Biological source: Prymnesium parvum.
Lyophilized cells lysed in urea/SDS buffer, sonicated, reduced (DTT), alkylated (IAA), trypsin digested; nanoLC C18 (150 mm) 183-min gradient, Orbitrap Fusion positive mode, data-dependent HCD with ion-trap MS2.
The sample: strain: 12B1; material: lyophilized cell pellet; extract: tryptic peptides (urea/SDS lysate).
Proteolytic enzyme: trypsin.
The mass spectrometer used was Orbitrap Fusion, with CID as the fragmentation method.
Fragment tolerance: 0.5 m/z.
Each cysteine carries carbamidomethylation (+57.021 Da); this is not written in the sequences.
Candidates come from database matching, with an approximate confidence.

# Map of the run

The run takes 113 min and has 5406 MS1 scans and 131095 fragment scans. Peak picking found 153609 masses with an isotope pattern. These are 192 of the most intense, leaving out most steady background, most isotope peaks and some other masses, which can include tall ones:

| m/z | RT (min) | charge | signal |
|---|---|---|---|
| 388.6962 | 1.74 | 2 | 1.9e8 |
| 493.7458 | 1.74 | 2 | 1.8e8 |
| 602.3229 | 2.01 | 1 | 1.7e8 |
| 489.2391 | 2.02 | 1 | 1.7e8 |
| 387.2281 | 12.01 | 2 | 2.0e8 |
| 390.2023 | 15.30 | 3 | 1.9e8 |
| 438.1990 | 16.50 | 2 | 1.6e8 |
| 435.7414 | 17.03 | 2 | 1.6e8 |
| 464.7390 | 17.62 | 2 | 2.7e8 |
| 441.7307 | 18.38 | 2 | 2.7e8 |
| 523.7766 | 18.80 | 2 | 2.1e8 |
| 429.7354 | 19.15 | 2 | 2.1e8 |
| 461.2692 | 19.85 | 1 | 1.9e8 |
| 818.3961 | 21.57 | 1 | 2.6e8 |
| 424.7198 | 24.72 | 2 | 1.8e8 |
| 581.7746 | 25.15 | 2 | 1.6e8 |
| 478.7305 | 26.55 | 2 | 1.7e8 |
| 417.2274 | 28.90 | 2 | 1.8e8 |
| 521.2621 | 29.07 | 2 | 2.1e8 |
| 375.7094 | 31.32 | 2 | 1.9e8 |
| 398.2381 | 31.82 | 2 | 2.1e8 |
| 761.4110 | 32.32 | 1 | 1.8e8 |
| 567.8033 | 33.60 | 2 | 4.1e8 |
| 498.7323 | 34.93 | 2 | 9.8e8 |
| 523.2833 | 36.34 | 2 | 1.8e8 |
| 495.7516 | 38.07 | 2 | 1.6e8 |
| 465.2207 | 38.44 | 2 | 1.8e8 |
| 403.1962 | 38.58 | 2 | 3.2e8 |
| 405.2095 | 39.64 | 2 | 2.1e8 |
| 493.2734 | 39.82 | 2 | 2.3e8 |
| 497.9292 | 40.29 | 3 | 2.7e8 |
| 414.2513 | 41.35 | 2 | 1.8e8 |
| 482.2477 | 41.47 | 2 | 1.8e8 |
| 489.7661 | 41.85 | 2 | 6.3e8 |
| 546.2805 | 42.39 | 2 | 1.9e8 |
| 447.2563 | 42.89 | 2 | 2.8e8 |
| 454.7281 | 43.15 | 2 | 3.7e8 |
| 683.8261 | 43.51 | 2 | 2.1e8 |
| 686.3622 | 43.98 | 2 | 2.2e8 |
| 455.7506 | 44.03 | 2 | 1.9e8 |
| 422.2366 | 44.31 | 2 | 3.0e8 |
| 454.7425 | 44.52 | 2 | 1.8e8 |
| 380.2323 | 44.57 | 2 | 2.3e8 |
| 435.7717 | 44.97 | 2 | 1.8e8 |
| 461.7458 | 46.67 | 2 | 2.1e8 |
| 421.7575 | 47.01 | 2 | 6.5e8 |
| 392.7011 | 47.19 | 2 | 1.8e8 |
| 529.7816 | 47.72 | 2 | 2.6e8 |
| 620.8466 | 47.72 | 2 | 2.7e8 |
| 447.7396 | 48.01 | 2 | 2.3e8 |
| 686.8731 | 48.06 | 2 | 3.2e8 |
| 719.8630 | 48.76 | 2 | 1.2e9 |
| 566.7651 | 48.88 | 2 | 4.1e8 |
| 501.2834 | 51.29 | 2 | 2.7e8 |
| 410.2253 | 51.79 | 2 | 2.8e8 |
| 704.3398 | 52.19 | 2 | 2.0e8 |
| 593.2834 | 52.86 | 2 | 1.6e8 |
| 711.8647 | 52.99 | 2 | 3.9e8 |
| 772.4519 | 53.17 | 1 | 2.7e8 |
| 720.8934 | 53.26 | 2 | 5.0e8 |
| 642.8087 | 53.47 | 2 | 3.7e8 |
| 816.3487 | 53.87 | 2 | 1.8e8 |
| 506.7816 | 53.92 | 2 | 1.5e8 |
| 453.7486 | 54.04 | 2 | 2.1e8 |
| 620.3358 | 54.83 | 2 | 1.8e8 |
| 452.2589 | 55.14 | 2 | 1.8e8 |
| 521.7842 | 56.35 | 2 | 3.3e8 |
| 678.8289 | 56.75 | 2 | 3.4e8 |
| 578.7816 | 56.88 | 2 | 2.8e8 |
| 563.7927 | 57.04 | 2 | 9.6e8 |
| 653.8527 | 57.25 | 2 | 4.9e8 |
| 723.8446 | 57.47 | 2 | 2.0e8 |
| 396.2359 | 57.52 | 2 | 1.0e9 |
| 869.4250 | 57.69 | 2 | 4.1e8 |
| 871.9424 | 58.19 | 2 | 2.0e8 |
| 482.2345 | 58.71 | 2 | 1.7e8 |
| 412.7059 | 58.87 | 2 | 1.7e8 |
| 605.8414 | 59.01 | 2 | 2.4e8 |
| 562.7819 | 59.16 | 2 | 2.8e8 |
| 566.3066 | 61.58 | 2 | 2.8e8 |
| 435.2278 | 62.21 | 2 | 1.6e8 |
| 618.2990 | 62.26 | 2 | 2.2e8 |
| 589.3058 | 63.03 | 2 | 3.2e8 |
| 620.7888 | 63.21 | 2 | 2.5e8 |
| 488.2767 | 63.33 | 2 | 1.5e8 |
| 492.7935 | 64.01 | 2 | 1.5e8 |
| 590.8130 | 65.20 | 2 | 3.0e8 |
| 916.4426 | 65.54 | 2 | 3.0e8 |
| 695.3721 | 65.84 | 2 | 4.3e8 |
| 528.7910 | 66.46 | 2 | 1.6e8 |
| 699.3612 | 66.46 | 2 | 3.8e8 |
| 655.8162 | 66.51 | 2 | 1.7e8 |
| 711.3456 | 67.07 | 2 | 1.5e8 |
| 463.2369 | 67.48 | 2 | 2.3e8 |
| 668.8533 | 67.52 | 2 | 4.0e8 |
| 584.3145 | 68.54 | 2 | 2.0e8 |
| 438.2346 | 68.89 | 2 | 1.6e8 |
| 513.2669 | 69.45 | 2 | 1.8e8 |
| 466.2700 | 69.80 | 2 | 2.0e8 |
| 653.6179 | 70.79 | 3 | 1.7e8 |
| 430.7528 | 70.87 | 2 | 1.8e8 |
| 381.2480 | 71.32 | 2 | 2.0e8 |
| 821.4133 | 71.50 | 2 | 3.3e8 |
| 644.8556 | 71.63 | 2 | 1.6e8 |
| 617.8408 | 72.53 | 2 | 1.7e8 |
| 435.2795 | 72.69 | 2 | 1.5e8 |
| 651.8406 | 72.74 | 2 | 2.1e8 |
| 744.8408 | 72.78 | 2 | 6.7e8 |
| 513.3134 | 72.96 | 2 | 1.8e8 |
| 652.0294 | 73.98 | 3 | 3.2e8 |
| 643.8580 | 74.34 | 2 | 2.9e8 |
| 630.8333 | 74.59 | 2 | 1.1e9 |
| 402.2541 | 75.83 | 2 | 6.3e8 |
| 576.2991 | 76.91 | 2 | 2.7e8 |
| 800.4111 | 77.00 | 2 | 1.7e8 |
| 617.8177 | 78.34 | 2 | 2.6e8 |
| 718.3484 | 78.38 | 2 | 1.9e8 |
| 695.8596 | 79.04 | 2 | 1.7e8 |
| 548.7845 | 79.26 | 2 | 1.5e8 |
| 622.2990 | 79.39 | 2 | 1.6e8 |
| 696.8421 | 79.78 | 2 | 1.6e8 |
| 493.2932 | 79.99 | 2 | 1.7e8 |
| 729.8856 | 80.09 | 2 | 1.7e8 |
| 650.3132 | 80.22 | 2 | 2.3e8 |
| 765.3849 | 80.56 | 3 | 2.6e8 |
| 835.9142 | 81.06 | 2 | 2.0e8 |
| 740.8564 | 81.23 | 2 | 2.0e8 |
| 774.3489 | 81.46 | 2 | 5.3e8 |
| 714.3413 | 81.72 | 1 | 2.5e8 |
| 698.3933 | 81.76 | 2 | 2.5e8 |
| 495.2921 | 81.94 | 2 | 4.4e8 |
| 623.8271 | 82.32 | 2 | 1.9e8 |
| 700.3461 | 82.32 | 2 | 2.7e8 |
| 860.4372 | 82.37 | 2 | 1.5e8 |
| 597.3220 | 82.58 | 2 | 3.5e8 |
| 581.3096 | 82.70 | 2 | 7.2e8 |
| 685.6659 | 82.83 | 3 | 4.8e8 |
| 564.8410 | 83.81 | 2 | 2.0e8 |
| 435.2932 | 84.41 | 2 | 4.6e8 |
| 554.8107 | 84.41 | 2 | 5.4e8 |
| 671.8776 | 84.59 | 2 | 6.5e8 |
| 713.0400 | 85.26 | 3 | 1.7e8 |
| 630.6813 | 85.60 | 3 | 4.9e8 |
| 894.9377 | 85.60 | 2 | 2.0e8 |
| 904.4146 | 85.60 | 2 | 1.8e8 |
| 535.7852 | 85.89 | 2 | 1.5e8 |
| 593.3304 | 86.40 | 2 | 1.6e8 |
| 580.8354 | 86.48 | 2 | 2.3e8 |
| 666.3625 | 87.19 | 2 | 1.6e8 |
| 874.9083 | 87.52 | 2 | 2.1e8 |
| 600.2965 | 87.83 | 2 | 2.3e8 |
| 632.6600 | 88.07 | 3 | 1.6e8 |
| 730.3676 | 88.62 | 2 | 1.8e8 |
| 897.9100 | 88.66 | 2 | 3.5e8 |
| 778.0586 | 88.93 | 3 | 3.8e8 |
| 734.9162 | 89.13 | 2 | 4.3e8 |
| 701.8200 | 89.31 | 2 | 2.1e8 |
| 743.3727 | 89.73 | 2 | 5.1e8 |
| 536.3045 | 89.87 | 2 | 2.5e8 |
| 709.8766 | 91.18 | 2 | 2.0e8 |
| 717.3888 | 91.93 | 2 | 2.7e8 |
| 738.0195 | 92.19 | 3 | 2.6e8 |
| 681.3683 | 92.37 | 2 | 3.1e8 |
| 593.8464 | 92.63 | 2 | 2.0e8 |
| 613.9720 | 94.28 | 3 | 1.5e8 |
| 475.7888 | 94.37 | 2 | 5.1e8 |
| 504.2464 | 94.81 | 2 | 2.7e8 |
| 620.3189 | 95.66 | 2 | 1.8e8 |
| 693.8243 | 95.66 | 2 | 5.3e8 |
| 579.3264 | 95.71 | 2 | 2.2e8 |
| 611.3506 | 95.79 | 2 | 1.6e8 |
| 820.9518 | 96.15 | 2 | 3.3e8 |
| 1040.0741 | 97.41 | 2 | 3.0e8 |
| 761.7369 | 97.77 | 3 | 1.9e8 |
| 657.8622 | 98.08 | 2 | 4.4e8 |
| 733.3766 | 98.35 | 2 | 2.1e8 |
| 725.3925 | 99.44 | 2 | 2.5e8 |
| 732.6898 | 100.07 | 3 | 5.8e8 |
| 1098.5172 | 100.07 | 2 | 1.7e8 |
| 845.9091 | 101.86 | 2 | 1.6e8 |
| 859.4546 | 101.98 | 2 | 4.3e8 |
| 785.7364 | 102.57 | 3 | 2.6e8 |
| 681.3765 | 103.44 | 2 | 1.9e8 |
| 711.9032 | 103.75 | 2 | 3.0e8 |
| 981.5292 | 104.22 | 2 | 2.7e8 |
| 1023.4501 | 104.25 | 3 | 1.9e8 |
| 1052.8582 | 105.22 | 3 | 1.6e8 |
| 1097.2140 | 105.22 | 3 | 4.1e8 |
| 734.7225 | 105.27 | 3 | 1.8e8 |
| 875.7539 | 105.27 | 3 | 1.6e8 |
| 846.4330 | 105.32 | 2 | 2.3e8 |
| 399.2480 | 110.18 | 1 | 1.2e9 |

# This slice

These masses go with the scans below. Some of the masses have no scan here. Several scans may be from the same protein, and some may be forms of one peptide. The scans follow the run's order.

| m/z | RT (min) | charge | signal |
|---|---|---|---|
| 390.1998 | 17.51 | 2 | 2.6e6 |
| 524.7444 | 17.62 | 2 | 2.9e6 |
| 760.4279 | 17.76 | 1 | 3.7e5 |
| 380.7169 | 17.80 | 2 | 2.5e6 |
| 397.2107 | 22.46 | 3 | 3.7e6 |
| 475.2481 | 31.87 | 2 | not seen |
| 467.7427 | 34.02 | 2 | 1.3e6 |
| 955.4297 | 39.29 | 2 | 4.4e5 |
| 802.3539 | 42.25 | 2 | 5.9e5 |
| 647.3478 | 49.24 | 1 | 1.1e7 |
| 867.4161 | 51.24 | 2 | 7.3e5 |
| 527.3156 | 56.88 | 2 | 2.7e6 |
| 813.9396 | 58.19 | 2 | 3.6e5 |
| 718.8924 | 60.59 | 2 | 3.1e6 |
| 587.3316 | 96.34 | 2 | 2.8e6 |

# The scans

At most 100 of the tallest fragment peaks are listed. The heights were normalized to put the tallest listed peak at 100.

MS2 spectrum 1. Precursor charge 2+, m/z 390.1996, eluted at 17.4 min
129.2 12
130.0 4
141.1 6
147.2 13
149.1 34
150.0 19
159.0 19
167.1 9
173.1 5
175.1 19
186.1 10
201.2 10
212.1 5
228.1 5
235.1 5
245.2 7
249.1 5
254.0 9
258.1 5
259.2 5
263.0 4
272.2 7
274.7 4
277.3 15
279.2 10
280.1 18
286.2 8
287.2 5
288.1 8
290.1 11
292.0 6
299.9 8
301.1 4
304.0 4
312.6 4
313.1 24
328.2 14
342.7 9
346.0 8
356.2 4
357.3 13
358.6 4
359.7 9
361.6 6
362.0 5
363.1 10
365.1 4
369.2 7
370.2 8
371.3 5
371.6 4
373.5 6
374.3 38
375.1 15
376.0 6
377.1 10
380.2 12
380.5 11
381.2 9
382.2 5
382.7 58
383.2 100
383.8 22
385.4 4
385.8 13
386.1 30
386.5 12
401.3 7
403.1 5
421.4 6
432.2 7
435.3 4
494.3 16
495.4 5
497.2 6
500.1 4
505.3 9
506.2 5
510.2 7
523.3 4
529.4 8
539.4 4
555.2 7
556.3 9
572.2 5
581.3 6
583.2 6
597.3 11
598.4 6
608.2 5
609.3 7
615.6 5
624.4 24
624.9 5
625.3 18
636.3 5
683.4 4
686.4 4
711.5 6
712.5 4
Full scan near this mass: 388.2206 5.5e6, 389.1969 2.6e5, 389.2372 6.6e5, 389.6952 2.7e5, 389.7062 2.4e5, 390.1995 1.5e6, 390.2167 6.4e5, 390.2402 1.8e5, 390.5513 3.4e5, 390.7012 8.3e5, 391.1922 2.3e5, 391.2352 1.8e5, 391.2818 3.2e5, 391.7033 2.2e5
What each peak is: -
Matches: none found

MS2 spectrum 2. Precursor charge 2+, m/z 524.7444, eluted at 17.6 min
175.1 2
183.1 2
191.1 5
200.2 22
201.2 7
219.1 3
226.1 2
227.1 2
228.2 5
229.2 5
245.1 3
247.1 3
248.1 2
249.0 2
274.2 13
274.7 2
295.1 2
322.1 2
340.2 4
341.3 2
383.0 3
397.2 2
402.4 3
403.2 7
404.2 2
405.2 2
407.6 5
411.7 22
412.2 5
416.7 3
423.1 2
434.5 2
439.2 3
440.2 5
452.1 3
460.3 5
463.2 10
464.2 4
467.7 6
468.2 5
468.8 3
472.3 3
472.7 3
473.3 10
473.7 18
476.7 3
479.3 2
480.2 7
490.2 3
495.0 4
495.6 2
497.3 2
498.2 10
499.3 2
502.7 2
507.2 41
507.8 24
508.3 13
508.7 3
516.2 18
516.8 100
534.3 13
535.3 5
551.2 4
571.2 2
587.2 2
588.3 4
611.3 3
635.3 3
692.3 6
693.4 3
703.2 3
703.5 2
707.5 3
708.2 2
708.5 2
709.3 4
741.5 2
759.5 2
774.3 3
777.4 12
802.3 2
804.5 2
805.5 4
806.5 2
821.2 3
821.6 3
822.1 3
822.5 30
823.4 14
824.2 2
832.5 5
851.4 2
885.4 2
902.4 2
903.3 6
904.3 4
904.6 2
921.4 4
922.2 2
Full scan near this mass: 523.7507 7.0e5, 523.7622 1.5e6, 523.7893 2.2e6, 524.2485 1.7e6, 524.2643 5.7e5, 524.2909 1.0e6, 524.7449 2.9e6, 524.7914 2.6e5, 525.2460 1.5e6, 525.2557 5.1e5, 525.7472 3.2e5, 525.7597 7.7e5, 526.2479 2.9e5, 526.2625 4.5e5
What each peak is: -
Matches: unknown

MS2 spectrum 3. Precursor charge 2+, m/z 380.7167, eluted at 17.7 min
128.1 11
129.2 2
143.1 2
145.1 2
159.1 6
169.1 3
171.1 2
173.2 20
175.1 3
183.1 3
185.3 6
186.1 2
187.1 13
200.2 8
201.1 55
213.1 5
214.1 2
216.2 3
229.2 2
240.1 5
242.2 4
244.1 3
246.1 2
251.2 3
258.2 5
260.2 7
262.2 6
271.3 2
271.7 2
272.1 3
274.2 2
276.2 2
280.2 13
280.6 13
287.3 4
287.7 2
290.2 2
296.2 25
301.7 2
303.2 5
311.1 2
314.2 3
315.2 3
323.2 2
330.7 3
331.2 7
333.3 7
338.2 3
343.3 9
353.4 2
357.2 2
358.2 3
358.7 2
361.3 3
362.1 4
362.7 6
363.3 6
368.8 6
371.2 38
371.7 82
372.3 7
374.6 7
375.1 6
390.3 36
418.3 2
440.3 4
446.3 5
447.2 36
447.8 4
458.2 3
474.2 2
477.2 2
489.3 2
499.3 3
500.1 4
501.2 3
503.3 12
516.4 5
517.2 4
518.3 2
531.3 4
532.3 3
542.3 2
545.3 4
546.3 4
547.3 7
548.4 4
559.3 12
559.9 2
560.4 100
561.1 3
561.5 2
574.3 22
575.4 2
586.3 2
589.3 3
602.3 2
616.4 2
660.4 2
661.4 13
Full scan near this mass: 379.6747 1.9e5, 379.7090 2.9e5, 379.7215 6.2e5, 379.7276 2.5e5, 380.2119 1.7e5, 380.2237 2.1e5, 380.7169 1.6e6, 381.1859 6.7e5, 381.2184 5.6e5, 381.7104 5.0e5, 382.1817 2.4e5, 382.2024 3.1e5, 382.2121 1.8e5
What each peak is: y1 +R at 175.1; y2 +S at 262.2; y3 +A at 333.3; y4 +G at 390.3; y5 +L at 503.3; y6 +A at 574.3; y7 +S at 661.4; b2 +VS at 187.1; b3 +A at 258.2; b4 +L at 371.2; b6 +GA at 499.3; b7 +S at 586.3; y3-H2O at 315.2; b2-H2O at 169.1; b3-H2O at 240.1; a2 at 159.1; a4 at 343.3; p-H2O(2+) at 371.7; y6+i at 575.4
Matches:
1) VSALGASR (prob. 0.95)

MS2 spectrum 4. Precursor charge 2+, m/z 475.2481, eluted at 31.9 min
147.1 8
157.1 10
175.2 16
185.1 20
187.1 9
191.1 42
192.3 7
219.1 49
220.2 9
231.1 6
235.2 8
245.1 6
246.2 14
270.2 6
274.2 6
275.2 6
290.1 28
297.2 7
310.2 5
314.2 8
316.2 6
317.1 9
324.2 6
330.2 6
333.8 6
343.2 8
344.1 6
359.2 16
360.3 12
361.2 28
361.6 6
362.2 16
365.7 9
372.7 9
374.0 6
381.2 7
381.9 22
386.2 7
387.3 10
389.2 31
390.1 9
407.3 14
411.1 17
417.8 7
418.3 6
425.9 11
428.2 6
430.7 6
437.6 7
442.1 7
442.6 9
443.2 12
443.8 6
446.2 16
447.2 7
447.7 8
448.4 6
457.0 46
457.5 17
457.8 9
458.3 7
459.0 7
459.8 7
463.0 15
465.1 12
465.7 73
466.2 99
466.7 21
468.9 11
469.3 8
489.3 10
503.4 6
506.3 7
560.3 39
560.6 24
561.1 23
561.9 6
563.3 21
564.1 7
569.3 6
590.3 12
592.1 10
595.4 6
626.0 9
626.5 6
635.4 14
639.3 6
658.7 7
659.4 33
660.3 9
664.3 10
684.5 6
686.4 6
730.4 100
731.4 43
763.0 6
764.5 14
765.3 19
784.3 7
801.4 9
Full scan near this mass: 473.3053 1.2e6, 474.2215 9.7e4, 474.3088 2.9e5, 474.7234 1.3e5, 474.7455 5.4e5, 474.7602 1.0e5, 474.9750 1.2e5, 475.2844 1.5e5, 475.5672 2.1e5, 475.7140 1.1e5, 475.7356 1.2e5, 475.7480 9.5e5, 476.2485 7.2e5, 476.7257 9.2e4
What each peak is: y1 +R at 175.2; y2 +A at 246.2; y3 +A at 317.1; y4 +E at 446.2; y5 +N at 560.3; y6 +V at 659.4; y7 +A at 730.4; y8 +A at 801.4; b2 +FA at 219.1; b3 +A at 290.1; b4 +V at 389.2; b5 +N at 503.4; y1-H2O at 157.1; y4-H2O at 428.2; b7-NH3 at 686.4; a2 at 191.1; p-H2O(2+) at 466.2; b4+i at 390.1; y4+i at 447.2; y6+i at 660.3; y7+i at 731.4
Matches:
1) FAAVNEAAR at M+1 (prob. 0.99)

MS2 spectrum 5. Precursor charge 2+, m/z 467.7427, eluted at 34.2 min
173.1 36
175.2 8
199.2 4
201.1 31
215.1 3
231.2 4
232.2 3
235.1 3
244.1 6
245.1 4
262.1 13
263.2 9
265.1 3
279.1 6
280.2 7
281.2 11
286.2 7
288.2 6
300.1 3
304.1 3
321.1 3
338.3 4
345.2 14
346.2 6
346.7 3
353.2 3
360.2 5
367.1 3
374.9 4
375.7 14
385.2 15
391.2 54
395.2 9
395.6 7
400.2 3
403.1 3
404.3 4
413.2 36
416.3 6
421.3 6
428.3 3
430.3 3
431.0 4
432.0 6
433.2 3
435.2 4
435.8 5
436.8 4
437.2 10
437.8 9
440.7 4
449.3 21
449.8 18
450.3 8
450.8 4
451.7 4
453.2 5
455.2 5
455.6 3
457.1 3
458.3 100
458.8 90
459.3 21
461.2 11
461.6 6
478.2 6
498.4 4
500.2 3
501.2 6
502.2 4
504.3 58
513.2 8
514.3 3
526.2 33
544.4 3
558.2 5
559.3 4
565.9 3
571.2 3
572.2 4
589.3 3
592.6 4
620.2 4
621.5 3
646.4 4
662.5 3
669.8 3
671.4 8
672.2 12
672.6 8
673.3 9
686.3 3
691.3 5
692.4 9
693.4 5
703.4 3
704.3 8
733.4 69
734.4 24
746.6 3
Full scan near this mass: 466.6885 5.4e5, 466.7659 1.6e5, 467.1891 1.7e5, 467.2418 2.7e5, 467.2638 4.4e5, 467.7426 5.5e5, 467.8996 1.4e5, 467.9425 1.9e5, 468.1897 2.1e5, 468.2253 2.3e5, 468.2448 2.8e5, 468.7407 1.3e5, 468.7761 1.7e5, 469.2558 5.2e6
What each peak is: y1 +R at 175.2; y2 +S at 262.1; y6 at 691.3; b3 +RSF at 391.2; p-H2O(2+) at 458.3
Matches:
1) RSFPANSR (prob. 0.35)

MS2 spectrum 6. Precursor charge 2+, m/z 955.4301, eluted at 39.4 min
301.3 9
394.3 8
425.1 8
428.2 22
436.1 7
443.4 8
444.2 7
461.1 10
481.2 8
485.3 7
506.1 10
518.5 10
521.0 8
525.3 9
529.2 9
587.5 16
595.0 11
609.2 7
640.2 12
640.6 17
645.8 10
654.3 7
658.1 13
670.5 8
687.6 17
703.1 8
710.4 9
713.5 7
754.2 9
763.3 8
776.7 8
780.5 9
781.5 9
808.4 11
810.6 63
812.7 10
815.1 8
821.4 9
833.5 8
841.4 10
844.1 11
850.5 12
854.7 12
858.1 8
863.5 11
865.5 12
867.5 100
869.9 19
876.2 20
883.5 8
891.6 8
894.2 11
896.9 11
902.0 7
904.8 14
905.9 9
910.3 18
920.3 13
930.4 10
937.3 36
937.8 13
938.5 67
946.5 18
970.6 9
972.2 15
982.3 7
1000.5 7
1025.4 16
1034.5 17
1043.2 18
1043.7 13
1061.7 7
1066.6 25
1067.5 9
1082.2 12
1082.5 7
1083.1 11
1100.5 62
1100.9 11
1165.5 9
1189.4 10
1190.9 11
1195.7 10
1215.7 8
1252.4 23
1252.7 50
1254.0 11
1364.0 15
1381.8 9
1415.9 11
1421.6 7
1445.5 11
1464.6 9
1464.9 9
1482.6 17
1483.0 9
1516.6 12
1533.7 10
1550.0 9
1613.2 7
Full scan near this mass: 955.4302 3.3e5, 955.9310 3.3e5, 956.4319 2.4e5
What each peak is: y4 at 428.2; y7 +PST at 713.5; y8 +P at 810.6; y9 +G at 867.5; y10 +A at 938.5; y12 +GA at 1066.6; y13 +E at 1195.7; y14 +G at 1252.7; y15 +E at 1381.8; y19(2+) at 841.4; y20(2+) +G at 869.9; b9 at 658.1; b11 +GE at 844.1; b13 +GA at 972.2; b15 +AG at 1100.5; b19 at 1482.6; y9-NH3 at 850.5; y16-NH3 at 1421.6; b9-H2O at 640.2; b12-H2O at 883.5; b14-H2O at 1025.4; b15-H2O at 1082.5; b19-H2O at 1464.6; b8 or y5 at 529.2; p-H2O(2+) at 946.5; y12+i at 1067.5
Matches:
1) GGGGEGGGEGEGAAGPPSTPGVR (prob. 0.99)

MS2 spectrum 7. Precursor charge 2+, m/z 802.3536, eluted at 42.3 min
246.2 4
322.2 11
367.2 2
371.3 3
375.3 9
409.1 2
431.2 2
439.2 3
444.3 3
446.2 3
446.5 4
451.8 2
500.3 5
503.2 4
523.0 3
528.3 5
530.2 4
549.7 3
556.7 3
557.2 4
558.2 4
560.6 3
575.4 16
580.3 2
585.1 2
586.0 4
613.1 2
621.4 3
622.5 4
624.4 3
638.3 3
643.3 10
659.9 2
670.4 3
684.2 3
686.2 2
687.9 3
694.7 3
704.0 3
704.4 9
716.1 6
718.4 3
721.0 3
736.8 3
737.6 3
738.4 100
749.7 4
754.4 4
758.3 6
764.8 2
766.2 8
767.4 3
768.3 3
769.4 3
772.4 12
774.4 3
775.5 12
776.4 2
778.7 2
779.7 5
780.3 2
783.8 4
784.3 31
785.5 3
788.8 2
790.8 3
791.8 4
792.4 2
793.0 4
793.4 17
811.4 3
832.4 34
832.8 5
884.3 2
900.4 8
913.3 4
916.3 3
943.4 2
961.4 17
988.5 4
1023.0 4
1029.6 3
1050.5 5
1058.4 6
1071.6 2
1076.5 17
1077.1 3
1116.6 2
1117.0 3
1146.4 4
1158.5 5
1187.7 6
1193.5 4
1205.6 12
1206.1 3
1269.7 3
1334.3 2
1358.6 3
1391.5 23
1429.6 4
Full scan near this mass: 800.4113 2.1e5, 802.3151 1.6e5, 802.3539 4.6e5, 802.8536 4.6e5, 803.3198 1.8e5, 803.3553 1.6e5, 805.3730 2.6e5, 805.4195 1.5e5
What each peak is: y2 +AR at 246.2; y3 +E at 375.3; y4 +A at 446.5; y5 +E at 575.4; y6 +E at 704.4; y7 +A at 775.5; y8 +G at 832.4; y9 +E at 961.4; y10 +D at 1076.5; y11 +E at 1205.6; y13 +GE at 1391.5; b5 at 528.3; b6 +D at 643.3; b7 +E at 772.4; b9 +GA at 900.4; b10 +E at 1029.6; b11 +E at 1158.5; b13 +AE at 1358.6; b14 +A at 1429.6; y7-NH3 at 758.3; y9-H2O at 943.4; b7-H2O at 754.4; b8-H2O at 811.4; a4 at 371.3; a5 at 500.3; p-H2O(2+) at 793.4; y7+i at 776.4
Matches:
1) IVGEEDEGAEEAEAR (prob. 0.99)

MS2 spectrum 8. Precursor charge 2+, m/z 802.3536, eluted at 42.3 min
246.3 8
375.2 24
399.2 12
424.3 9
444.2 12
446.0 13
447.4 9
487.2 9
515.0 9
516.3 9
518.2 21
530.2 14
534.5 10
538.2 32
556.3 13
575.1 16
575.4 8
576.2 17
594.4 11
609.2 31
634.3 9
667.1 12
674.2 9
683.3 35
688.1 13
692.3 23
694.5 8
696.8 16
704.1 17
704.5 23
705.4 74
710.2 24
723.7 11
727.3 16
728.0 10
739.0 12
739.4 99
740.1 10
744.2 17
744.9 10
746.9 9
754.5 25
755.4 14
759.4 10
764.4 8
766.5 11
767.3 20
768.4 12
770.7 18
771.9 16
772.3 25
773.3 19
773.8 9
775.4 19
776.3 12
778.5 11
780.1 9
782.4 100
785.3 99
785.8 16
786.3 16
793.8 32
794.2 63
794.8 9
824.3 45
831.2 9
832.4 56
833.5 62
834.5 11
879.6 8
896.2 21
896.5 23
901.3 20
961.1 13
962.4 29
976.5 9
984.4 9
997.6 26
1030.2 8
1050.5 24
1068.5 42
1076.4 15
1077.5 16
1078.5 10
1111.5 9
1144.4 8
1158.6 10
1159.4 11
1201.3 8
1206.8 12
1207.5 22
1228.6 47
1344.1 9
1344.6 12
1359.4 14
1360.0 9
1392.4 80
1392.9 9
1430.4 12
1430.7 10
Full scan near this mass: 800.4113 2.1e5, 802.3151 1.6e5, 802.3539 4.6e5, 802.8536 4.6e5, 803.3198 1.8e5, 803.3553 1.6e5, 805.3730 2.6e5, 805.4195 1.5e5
Same precursor as scan 7 and at about the same time. Recurring here: that scan's b11, y2, y3, y5, y6, y7, y8 and y10.
What each peak is: y2 +AR at 246.3; y3 +E at 375.2; y5 +EA at 575.4; y6 +E at 704.5; y7 +A at 775.4; y8 +G at 832.4; y10 +DE at 1076.4; b4 at 399.2; b7 +EDE at 772.3; b11 at 1158.6; p-H2O(2+) at 793.8; p-NH3(2+) at 794.2; y7+i at 776.3
Matches:
1) IVGEEDEGAEEAEAR (prob. 0.90)

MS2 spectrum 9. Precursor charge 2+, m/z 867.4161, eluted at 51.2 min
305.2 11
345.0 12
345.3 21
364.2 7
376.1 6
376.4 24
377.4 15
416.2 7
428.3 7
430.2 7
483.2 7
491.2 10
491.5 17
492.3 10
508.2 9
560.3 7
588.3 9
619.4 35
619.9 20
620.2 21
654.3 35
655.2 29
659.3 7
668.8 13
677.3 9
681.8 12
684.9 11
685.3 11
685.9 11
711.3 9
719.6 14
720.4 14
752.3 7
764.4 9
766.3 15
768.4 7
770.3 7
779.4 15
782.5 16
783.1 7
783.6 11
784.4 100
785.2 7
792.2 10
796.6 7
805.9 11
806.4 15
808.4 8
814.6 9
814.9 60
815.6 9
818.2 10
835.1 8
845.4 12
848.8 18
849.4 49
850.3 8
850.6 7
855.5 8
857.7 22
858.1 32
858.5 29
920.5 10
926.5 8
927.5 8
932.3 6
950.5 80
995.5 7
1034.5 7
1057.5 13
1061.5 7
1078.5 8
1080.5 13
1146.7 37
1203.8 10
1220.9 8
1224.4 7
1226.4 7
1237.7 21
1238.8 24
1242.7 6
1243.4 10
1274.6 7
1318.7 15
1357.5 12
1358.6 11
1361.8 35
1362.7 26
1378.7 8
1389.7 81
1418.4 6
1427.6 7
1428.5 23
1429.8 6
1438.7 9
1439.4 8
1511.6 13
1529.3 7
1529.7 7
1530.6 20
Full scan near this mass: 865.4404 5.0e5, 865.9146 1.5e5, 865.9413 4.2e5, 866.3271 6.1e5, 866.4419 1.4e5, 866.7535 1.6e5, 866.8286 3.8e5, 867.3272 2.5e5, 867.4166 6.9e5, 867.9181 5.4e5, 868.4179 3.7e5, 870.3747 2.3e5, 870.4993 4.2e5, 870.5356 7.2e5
What each peak is: y4 at 345.3; y5 +A at 416.2; y7 +GD at 588.3; y9 +PV at 784.4; y12 +SGE at 1057.5; y15 +YGT at 1378.7; b6 at 677.3; b7 +S at 764.4; b9 +GE at 950.5; b11 +PV at 1146.7; b12 +G at 1203.8; b13 +D at 1318.7; b14 +A at 1389.7; b17(2+) +PAA at 814.9; b6-H2O at 659.3; a4 at 491.2; p-H2O(2+) at 858.1; y9+i at 785.2
Matches:
1) KNIYGTSGEPVGDAPAAS (prob. 0.99)

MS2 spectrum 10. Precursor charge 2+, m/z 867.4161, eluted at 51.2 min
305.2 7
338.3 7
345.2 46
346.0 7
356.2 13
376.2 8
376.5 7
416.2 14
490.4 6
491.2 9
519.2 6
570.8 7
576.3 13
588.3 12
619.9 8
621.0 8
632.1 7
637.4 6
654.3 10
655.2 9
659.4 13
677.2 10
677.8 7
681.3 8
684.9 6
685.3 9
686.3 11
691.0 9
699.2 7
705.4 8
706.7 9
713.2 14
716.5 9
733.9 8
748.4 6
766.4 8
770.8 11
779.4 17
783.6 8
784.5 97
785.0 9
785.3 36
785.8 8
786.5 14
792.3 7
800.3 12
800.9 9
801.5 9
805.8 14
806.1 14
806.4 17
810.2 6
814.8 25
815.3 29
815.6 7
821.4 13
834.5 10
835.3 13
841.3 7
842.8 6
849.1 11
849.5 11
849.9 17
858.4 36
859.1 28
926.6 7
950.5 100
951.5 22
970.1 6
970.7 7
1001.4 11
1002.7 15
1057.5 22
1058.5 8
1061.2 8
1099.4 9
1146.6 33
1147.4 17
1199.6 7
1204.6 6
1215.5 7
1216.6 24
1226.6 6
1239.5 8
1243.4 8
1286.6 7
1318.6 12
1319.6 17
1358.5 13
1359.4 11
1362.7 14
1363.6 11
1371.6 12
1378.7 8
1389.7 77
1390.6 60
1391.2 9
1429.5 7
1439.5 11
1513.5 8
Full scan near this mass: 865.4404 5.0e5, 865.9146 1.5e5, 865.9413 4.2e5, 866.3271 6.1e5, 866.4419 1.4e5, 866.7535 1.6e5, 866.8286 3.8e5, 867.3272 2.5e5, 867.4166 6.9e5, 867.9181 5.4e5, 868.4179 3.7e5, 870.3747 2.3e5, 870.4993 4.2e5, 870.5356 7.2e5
Same precursor as scan 9 and at about the same time. Shared peaks include scan 9's b13, b14, y4, y5, y7, y9, y12 and y15.
What each peak is: y4 at 345.2; y5 +A at 416.2; y7 +GD at 588.3; y9 +PV at 784.5; y12 +SGE at 1057.5; y14 +GT at 1215.5; y15 +Y at 1378.7; b3 +KNI at 356.2; b4 +Y at 519.2; b5 +G at 576.3; b6 +T at 677.2; b8 +SG at 821.4; b9 +E at 950.5; b11 +PV at 1146.6; b13 +GD at 1318.6; b14 +A at 1389.7; b16(2+) +PA at 779.4; y9-H2O at 766.4; b3-H2O at 338.3; b6-H2O at 659.4; b14-H2O at 1371.6; p-H2O(2+) at 858.4; b9+i at 951.5; y12+i at 1058.5; b11+i at 1147.4; b14+i at 1390.6
Matches:
1) KNIYGTSGEPVGDAPAAS (prob. 0.99)

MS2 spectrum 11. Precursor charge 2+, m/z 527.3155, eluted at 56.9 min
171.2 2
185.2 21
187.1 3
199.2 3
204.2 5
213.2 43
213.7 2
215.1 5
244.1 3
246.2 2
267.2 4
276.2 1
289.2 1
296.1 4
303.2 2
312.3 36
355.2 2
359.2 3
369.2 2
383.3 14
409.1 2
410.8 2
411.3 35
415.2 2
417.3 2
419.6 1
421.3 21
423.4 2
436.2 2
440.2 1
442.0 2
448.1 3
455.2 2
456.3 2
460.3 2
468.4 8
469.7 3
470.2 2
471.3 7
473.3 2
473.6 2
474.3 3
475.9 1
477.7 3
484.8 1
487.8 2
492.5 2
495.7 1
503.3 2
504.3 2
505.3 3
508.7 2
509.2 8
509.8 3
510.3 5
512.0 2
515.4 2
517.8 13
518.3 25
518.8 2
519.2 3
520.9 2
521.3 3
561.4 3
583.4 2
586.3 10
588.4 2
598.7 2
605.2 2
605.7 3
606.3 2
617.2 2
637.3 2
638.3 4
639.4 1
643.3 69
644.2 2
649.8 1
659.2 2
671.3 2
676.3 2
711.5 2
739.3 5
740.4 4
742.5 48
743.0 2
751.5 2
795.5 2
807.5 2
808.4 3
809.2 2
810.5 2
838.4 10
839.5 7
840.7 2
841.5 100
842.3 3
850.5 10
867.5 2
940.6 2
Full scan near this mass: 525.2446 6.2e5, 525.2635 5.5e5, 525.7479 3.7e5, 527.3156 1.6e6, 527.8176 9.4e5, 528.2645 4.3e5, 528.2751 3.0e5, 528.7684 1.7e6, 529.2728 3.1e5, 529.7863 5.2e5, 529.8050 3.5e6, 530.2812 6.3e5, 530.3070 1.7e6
What each peak is: y2 +GK at 204.2; y5 +PAV at 471.3; y6 +D at 586.3; y7 +G at 643.3; y8 +V at 742.5; y9 +V at 841.5; y9(2+) at 421.3; y10 +V at 940.6; b2 +LV at 213.2; b3 +V at 312.3; b4 +V at 411.3; b5 +G at 468.4; b9 at 850.5; y2-NH3 at 187.1; a2 at 185.2; a4 at 383.3; p-H2O(2+) at 518.3; y7+i at 644.2; y9+i at 842.3
Matches:
1) LVVVGDPAVGK (prob. 0.99)

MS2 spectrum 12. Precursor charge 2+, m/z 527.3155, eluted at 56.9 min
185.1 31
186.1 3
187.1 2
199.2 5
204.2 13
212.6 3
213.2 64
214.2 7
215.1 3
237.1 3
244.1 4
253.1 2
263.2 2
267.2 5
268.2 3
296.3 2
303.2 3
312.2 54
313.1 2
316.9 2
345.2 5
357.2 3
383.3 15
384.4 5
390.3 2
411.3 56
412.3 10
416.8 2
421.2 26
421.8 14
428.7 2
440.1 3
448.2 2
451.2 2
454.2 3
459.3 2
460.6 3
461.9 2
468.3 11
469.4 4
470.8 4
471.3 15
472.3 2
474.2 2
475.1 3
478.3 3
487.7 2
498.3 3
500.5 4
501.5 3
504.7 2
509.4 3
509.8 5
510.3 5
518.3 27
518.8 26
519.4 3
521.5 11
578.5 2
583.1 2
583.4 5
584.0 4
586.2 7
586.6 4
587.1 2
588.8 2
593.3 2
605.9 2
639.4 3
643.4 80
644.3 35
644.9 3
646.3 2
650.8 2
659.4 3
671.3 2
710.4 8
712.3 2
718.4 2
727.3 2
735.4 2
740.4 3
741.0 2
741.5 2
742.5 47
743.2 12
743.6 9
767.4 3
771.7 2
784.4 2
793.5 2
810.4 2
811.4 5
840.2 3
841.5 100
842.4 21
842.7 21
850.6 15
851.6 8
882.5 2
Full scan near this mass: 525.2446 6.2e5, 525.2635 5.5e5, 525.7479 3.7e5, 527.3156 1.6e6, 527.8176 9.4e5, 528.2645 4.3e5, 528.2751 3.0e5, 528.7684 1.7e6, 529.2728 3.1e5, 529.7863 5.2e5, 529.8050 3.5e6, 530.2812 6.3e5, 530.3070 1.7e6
The same precursor as scan 11 and at about the same time. Shared peaks include that scan's b5, b9, y2, y5, y7, y8, y9 and y9(2+).
What each peak is: y2 +GK at 204.2; y3 +V at 303.2; y5 +PA at 471.3; y7 +GD at 643.4; y8 +V at 742.5; y9 +V at 841.5; y9(2+) at 421.2; b2 +LV at 213.2; b3 +V at 312.2; b4 +V at 411.3; b5 +G at 468.3; b6 +D at 583.4; b9 +PAV at 850.6; y4-NH3 at 357.2; a2 at 185.1; a4 at 383.3; p-H2O(2+) at 518.3; b4+i at 412.3; b5+i at 469.4; y5+i at 472.3; y7+i at 644.3; y9+i at 842.4; b9+i at 851.6
Matches:
1) LVVVGDPAVGK (prob. 0.99)

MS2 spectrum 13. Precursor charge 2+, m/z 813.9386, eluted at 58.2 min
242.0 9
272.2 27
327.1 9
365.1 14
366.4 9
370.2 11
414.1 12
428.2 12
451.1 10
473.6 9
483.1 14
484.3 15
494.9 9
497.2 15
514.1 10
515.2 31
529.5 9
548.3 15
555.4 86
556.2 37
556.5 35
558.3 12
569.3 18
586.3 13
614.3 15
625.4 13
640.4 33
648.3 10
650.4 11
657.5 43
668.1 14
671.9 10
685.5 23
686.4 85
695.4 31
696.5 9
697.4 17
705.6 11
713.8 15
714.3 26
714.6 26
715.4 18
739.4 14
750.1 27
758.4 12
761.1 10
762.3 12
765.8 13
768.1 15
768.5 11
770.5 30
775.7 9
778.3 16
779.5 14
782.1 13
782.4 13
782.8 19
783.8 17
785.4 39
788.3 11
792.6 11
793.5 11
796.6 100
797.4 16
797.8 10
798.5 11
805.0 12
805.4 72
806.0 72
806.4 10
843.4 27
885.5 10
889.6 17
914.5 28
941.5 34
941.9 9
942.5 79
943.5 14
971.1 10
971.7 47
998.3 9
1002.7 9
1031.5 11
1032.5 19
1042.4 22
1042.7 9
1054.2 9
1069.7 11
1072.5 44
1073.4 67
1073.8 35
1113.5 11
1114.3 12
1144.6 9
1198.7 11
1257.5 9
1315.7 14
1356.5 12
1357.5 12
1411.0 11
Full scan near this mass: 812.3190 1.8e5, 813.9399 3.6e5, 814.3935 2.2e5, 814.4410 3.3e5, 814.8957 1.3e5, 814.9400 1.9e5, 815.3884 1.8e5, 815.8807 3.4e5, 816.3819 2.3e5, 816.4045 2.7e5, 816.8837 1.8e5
What each peak is: -
Matches: unidentified

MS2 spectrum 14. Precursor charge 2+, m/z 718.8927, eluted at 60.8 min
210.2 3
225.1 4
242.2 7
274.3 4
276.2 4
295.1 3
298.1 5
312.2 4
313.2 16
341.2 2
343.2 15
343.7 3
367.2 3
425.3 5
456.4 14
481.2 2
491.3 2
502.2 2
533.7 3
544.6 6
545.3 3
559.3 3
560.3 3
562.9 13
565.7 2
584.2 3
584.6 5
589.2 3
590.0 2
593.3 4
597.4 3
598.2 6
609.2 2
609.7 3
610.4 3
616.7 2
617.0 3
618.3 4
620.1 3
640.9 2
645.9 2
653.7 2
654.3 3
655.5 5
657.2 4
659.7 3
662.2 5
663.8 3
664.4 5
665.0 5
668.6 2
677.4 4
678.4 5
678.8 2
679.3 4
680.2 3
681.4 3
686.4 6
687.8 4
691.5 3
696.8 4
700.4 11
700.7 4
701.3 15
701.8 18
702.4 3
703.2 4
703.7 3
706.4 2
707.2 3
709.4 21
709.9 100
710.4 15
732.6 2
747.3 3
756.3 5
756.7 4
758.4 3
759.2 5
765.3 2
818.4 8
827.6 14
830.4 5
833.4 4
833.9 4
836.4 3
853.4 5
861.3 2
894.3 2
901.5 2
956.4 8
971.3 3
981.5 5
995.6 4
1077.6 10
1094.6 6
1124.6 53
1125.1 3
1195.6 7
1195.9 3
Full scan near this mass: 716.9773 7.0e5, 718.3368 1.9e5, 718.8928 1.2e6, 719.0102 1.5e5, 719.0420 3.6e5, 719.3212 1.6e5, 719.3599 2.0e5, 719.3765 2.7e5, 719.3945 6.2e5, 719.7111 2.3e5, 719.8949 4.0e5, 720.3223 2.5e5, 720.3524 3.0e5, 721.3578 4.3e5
What each peak is: y3 +PAR at 343.2; y4 +L at 456.4; y8 at 827.6; y9 +E at 956.4; y11 +PA at 1124.6; y11(2+) at 562.9; y12 +A at 1195.6; b2 +QL at 242.2; b3 +A at 313.2; b5 +PA at 481.2; b6 +E at 610.4; b9 +ATA at 853.4; b10 +Q at 981.5; b11 +L at 1094.6; b2-NH3 at 225.1; b3-H2O at 295.1; b6-NH3 at 593.3; b11-NH3 at 1077.6; p-H2O(2+) at 709.9
Matches:
1) QLAPAEATAQLPAR (prob. 0.99)

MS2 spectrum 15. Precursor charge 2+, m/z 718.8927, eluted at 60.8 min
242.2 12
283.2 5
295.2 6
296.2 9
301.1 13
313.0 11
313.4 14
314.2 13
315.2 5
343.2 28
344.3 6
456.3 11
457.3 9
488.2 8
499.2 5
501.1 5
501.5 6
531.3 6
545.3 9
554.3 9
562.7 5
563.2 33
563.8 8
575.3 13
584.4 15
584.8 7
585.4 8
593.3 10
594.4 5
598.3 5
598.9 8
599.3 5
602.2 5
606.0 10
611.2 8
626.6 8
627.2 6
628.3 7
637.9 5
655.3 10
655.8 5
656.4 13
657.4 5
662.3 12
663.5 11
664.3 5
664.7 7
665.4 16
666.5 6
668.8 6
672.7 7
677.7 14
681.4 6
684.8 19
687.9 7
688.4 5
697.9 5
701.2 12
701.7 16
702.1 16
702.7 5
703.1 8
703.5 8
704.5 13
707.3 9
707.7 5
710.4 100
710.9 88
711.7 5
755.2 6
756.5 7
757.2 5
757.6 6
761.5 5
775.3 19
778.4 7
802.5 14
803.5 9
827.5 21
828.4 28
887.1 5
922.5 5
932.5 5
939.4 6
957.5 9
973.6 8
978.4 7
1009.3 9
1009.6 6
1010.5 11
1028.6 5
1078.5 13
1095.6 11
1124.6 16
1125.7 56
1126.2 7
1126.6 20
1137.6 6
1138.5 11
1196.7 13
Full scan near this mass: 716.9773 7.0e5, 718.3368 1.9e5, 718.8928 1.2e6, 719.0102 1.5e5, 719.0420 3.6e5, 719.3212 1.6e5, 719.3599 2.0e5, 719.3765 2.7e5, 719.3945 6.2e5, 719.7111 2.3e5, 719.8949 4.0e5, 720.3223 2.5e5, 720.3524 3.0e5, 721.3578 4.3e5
Same precursor as scan 14 and at about the same time. Shared peaks include scan 14's b2, y3, y4, y8, y11 and y11(2+).
What each peak is: y3 +PAR at 343.2; y4 +L at 456.3; y5 +Q at 584.4; y6 +A at 655.3; y7 +T at 756.5; y8 +A at 827.5; y11 +PAE at 1124.6; y11(2+) at 563.2; y12(2+) +A at 598.3; b2 +QL at 242.2; b7 at 681.4; y10-H2O at 1009.6; b3-H2O at 295.2; b3-NH3 at 296.2; b6-NH3 at 593.3; p-H2O(2+) at 710.4; b6-NH3+i at 594.4
Matches:
1) QLAPAEATAQLPAR (prob. 0.99)

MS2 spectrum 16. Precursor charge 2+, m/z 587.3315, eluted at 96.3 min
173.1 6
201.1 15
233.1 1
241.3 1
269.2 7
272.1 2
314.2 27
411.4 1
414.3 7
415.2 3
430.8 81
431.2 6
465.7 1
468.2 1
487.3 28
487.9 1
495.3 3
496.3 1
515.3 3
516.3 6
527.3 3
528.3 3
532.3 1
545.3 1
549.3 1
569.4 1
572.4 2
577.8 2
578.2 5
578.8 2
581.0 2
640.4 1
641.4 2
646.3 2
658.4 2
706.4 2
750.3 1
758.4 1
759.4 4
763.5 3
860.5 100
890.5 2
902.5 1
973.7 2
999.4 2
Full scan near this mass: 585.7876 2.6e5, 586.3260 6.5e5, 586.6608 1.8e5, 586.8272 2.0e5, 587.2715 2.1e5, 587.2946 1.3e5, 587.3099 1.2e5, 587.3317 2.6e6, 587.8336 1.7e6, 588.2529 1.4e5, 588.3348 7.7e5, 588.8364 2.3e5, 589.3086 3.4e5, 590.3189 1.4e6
What each peak is: y6 at 706.4; y7 +G at 763.5; y8 +P at 860.5; y8(2+) at 430.8; y9 +L at 973.7; y9(2+) at 487.3; b2 +SL at 201.1; b3 +L at 314.2; a2 at 173.1
Matches:
1) SLLPGPLSFSR (prob. 0.99)

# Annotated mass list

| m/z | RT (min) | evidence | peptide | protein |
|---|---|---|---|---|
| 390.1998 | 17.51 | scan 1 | no label | - |
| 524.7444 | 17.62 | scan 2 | no label | - |
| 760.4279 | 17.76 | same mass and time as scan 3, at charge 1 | VSALGASR | Plastid lipid-associated protein/fibrillin conserved domain-containing protein (A0AB34ISY6) |
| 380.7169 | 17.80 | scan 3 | VSALGASR | Plastid lipid-associated protein/fibrillin conserved domain-containing protein (A0AB34ISY6) |
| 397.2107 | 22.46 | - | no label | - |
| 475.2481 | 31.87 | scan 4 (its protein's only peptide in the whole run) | FAAVNEAAR at M+1 | TLC domain-containing protein (A0AB34K988) (rests on one peptide) |
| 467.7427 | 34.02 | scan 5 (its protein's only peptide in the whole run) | RSFPANSR (only a guess) | Uncharacterized protein (A0AB34JBA5), if the peptide is right (rests on one peptide) |
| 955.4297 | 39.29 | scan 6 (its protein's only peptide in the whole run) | GGGGEGGGEGEGAAGPPSTPGVR | non-specific serine/threonine protein kinase (A0AB34IVZ8) (rests on one peptide) |
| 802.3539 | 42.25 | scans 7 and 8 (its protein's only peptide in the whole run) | IVGEEDEGAEEAEAR | 3'(2'),5'-bisphosphate nucleotidase 1 (A0AB34IV76) (rests on one peptide) |
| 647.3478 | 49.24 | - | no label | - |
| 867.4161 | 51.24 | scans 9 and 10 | KNIYGTSGEPVGDAPAAS | Plastid lipid-associated protein/fibrillin conserved domain-containing protein (A0AB34ISY6) |
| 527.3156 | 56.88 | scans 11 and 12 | LVVVGDPAVGK | Intraflagellar transport protein 27 homolog (A0AB34K046) |
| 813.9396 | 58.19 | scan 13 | no label | - |
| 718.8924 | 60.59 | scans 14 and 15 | QLAPAEATAQLPAR | Mannosyltransferase (A0AB34K4Z2) |
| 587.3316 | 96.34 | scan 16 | SLLPGPLSFSR | Plastid lipid-associated protein/fibrillin conserved domain-containing protein (A0AB34ISY6) |

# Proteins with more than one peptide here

- Scans 3, 9, 10 and 16: 3 peptides of Plastid lipid-associated protein/fibrillin conserved domain-containing protein (AB1Y20_010951, A0AB34ISY6). These scans cover residues 161-168, 198-208 and 235-252 of its 252 residues.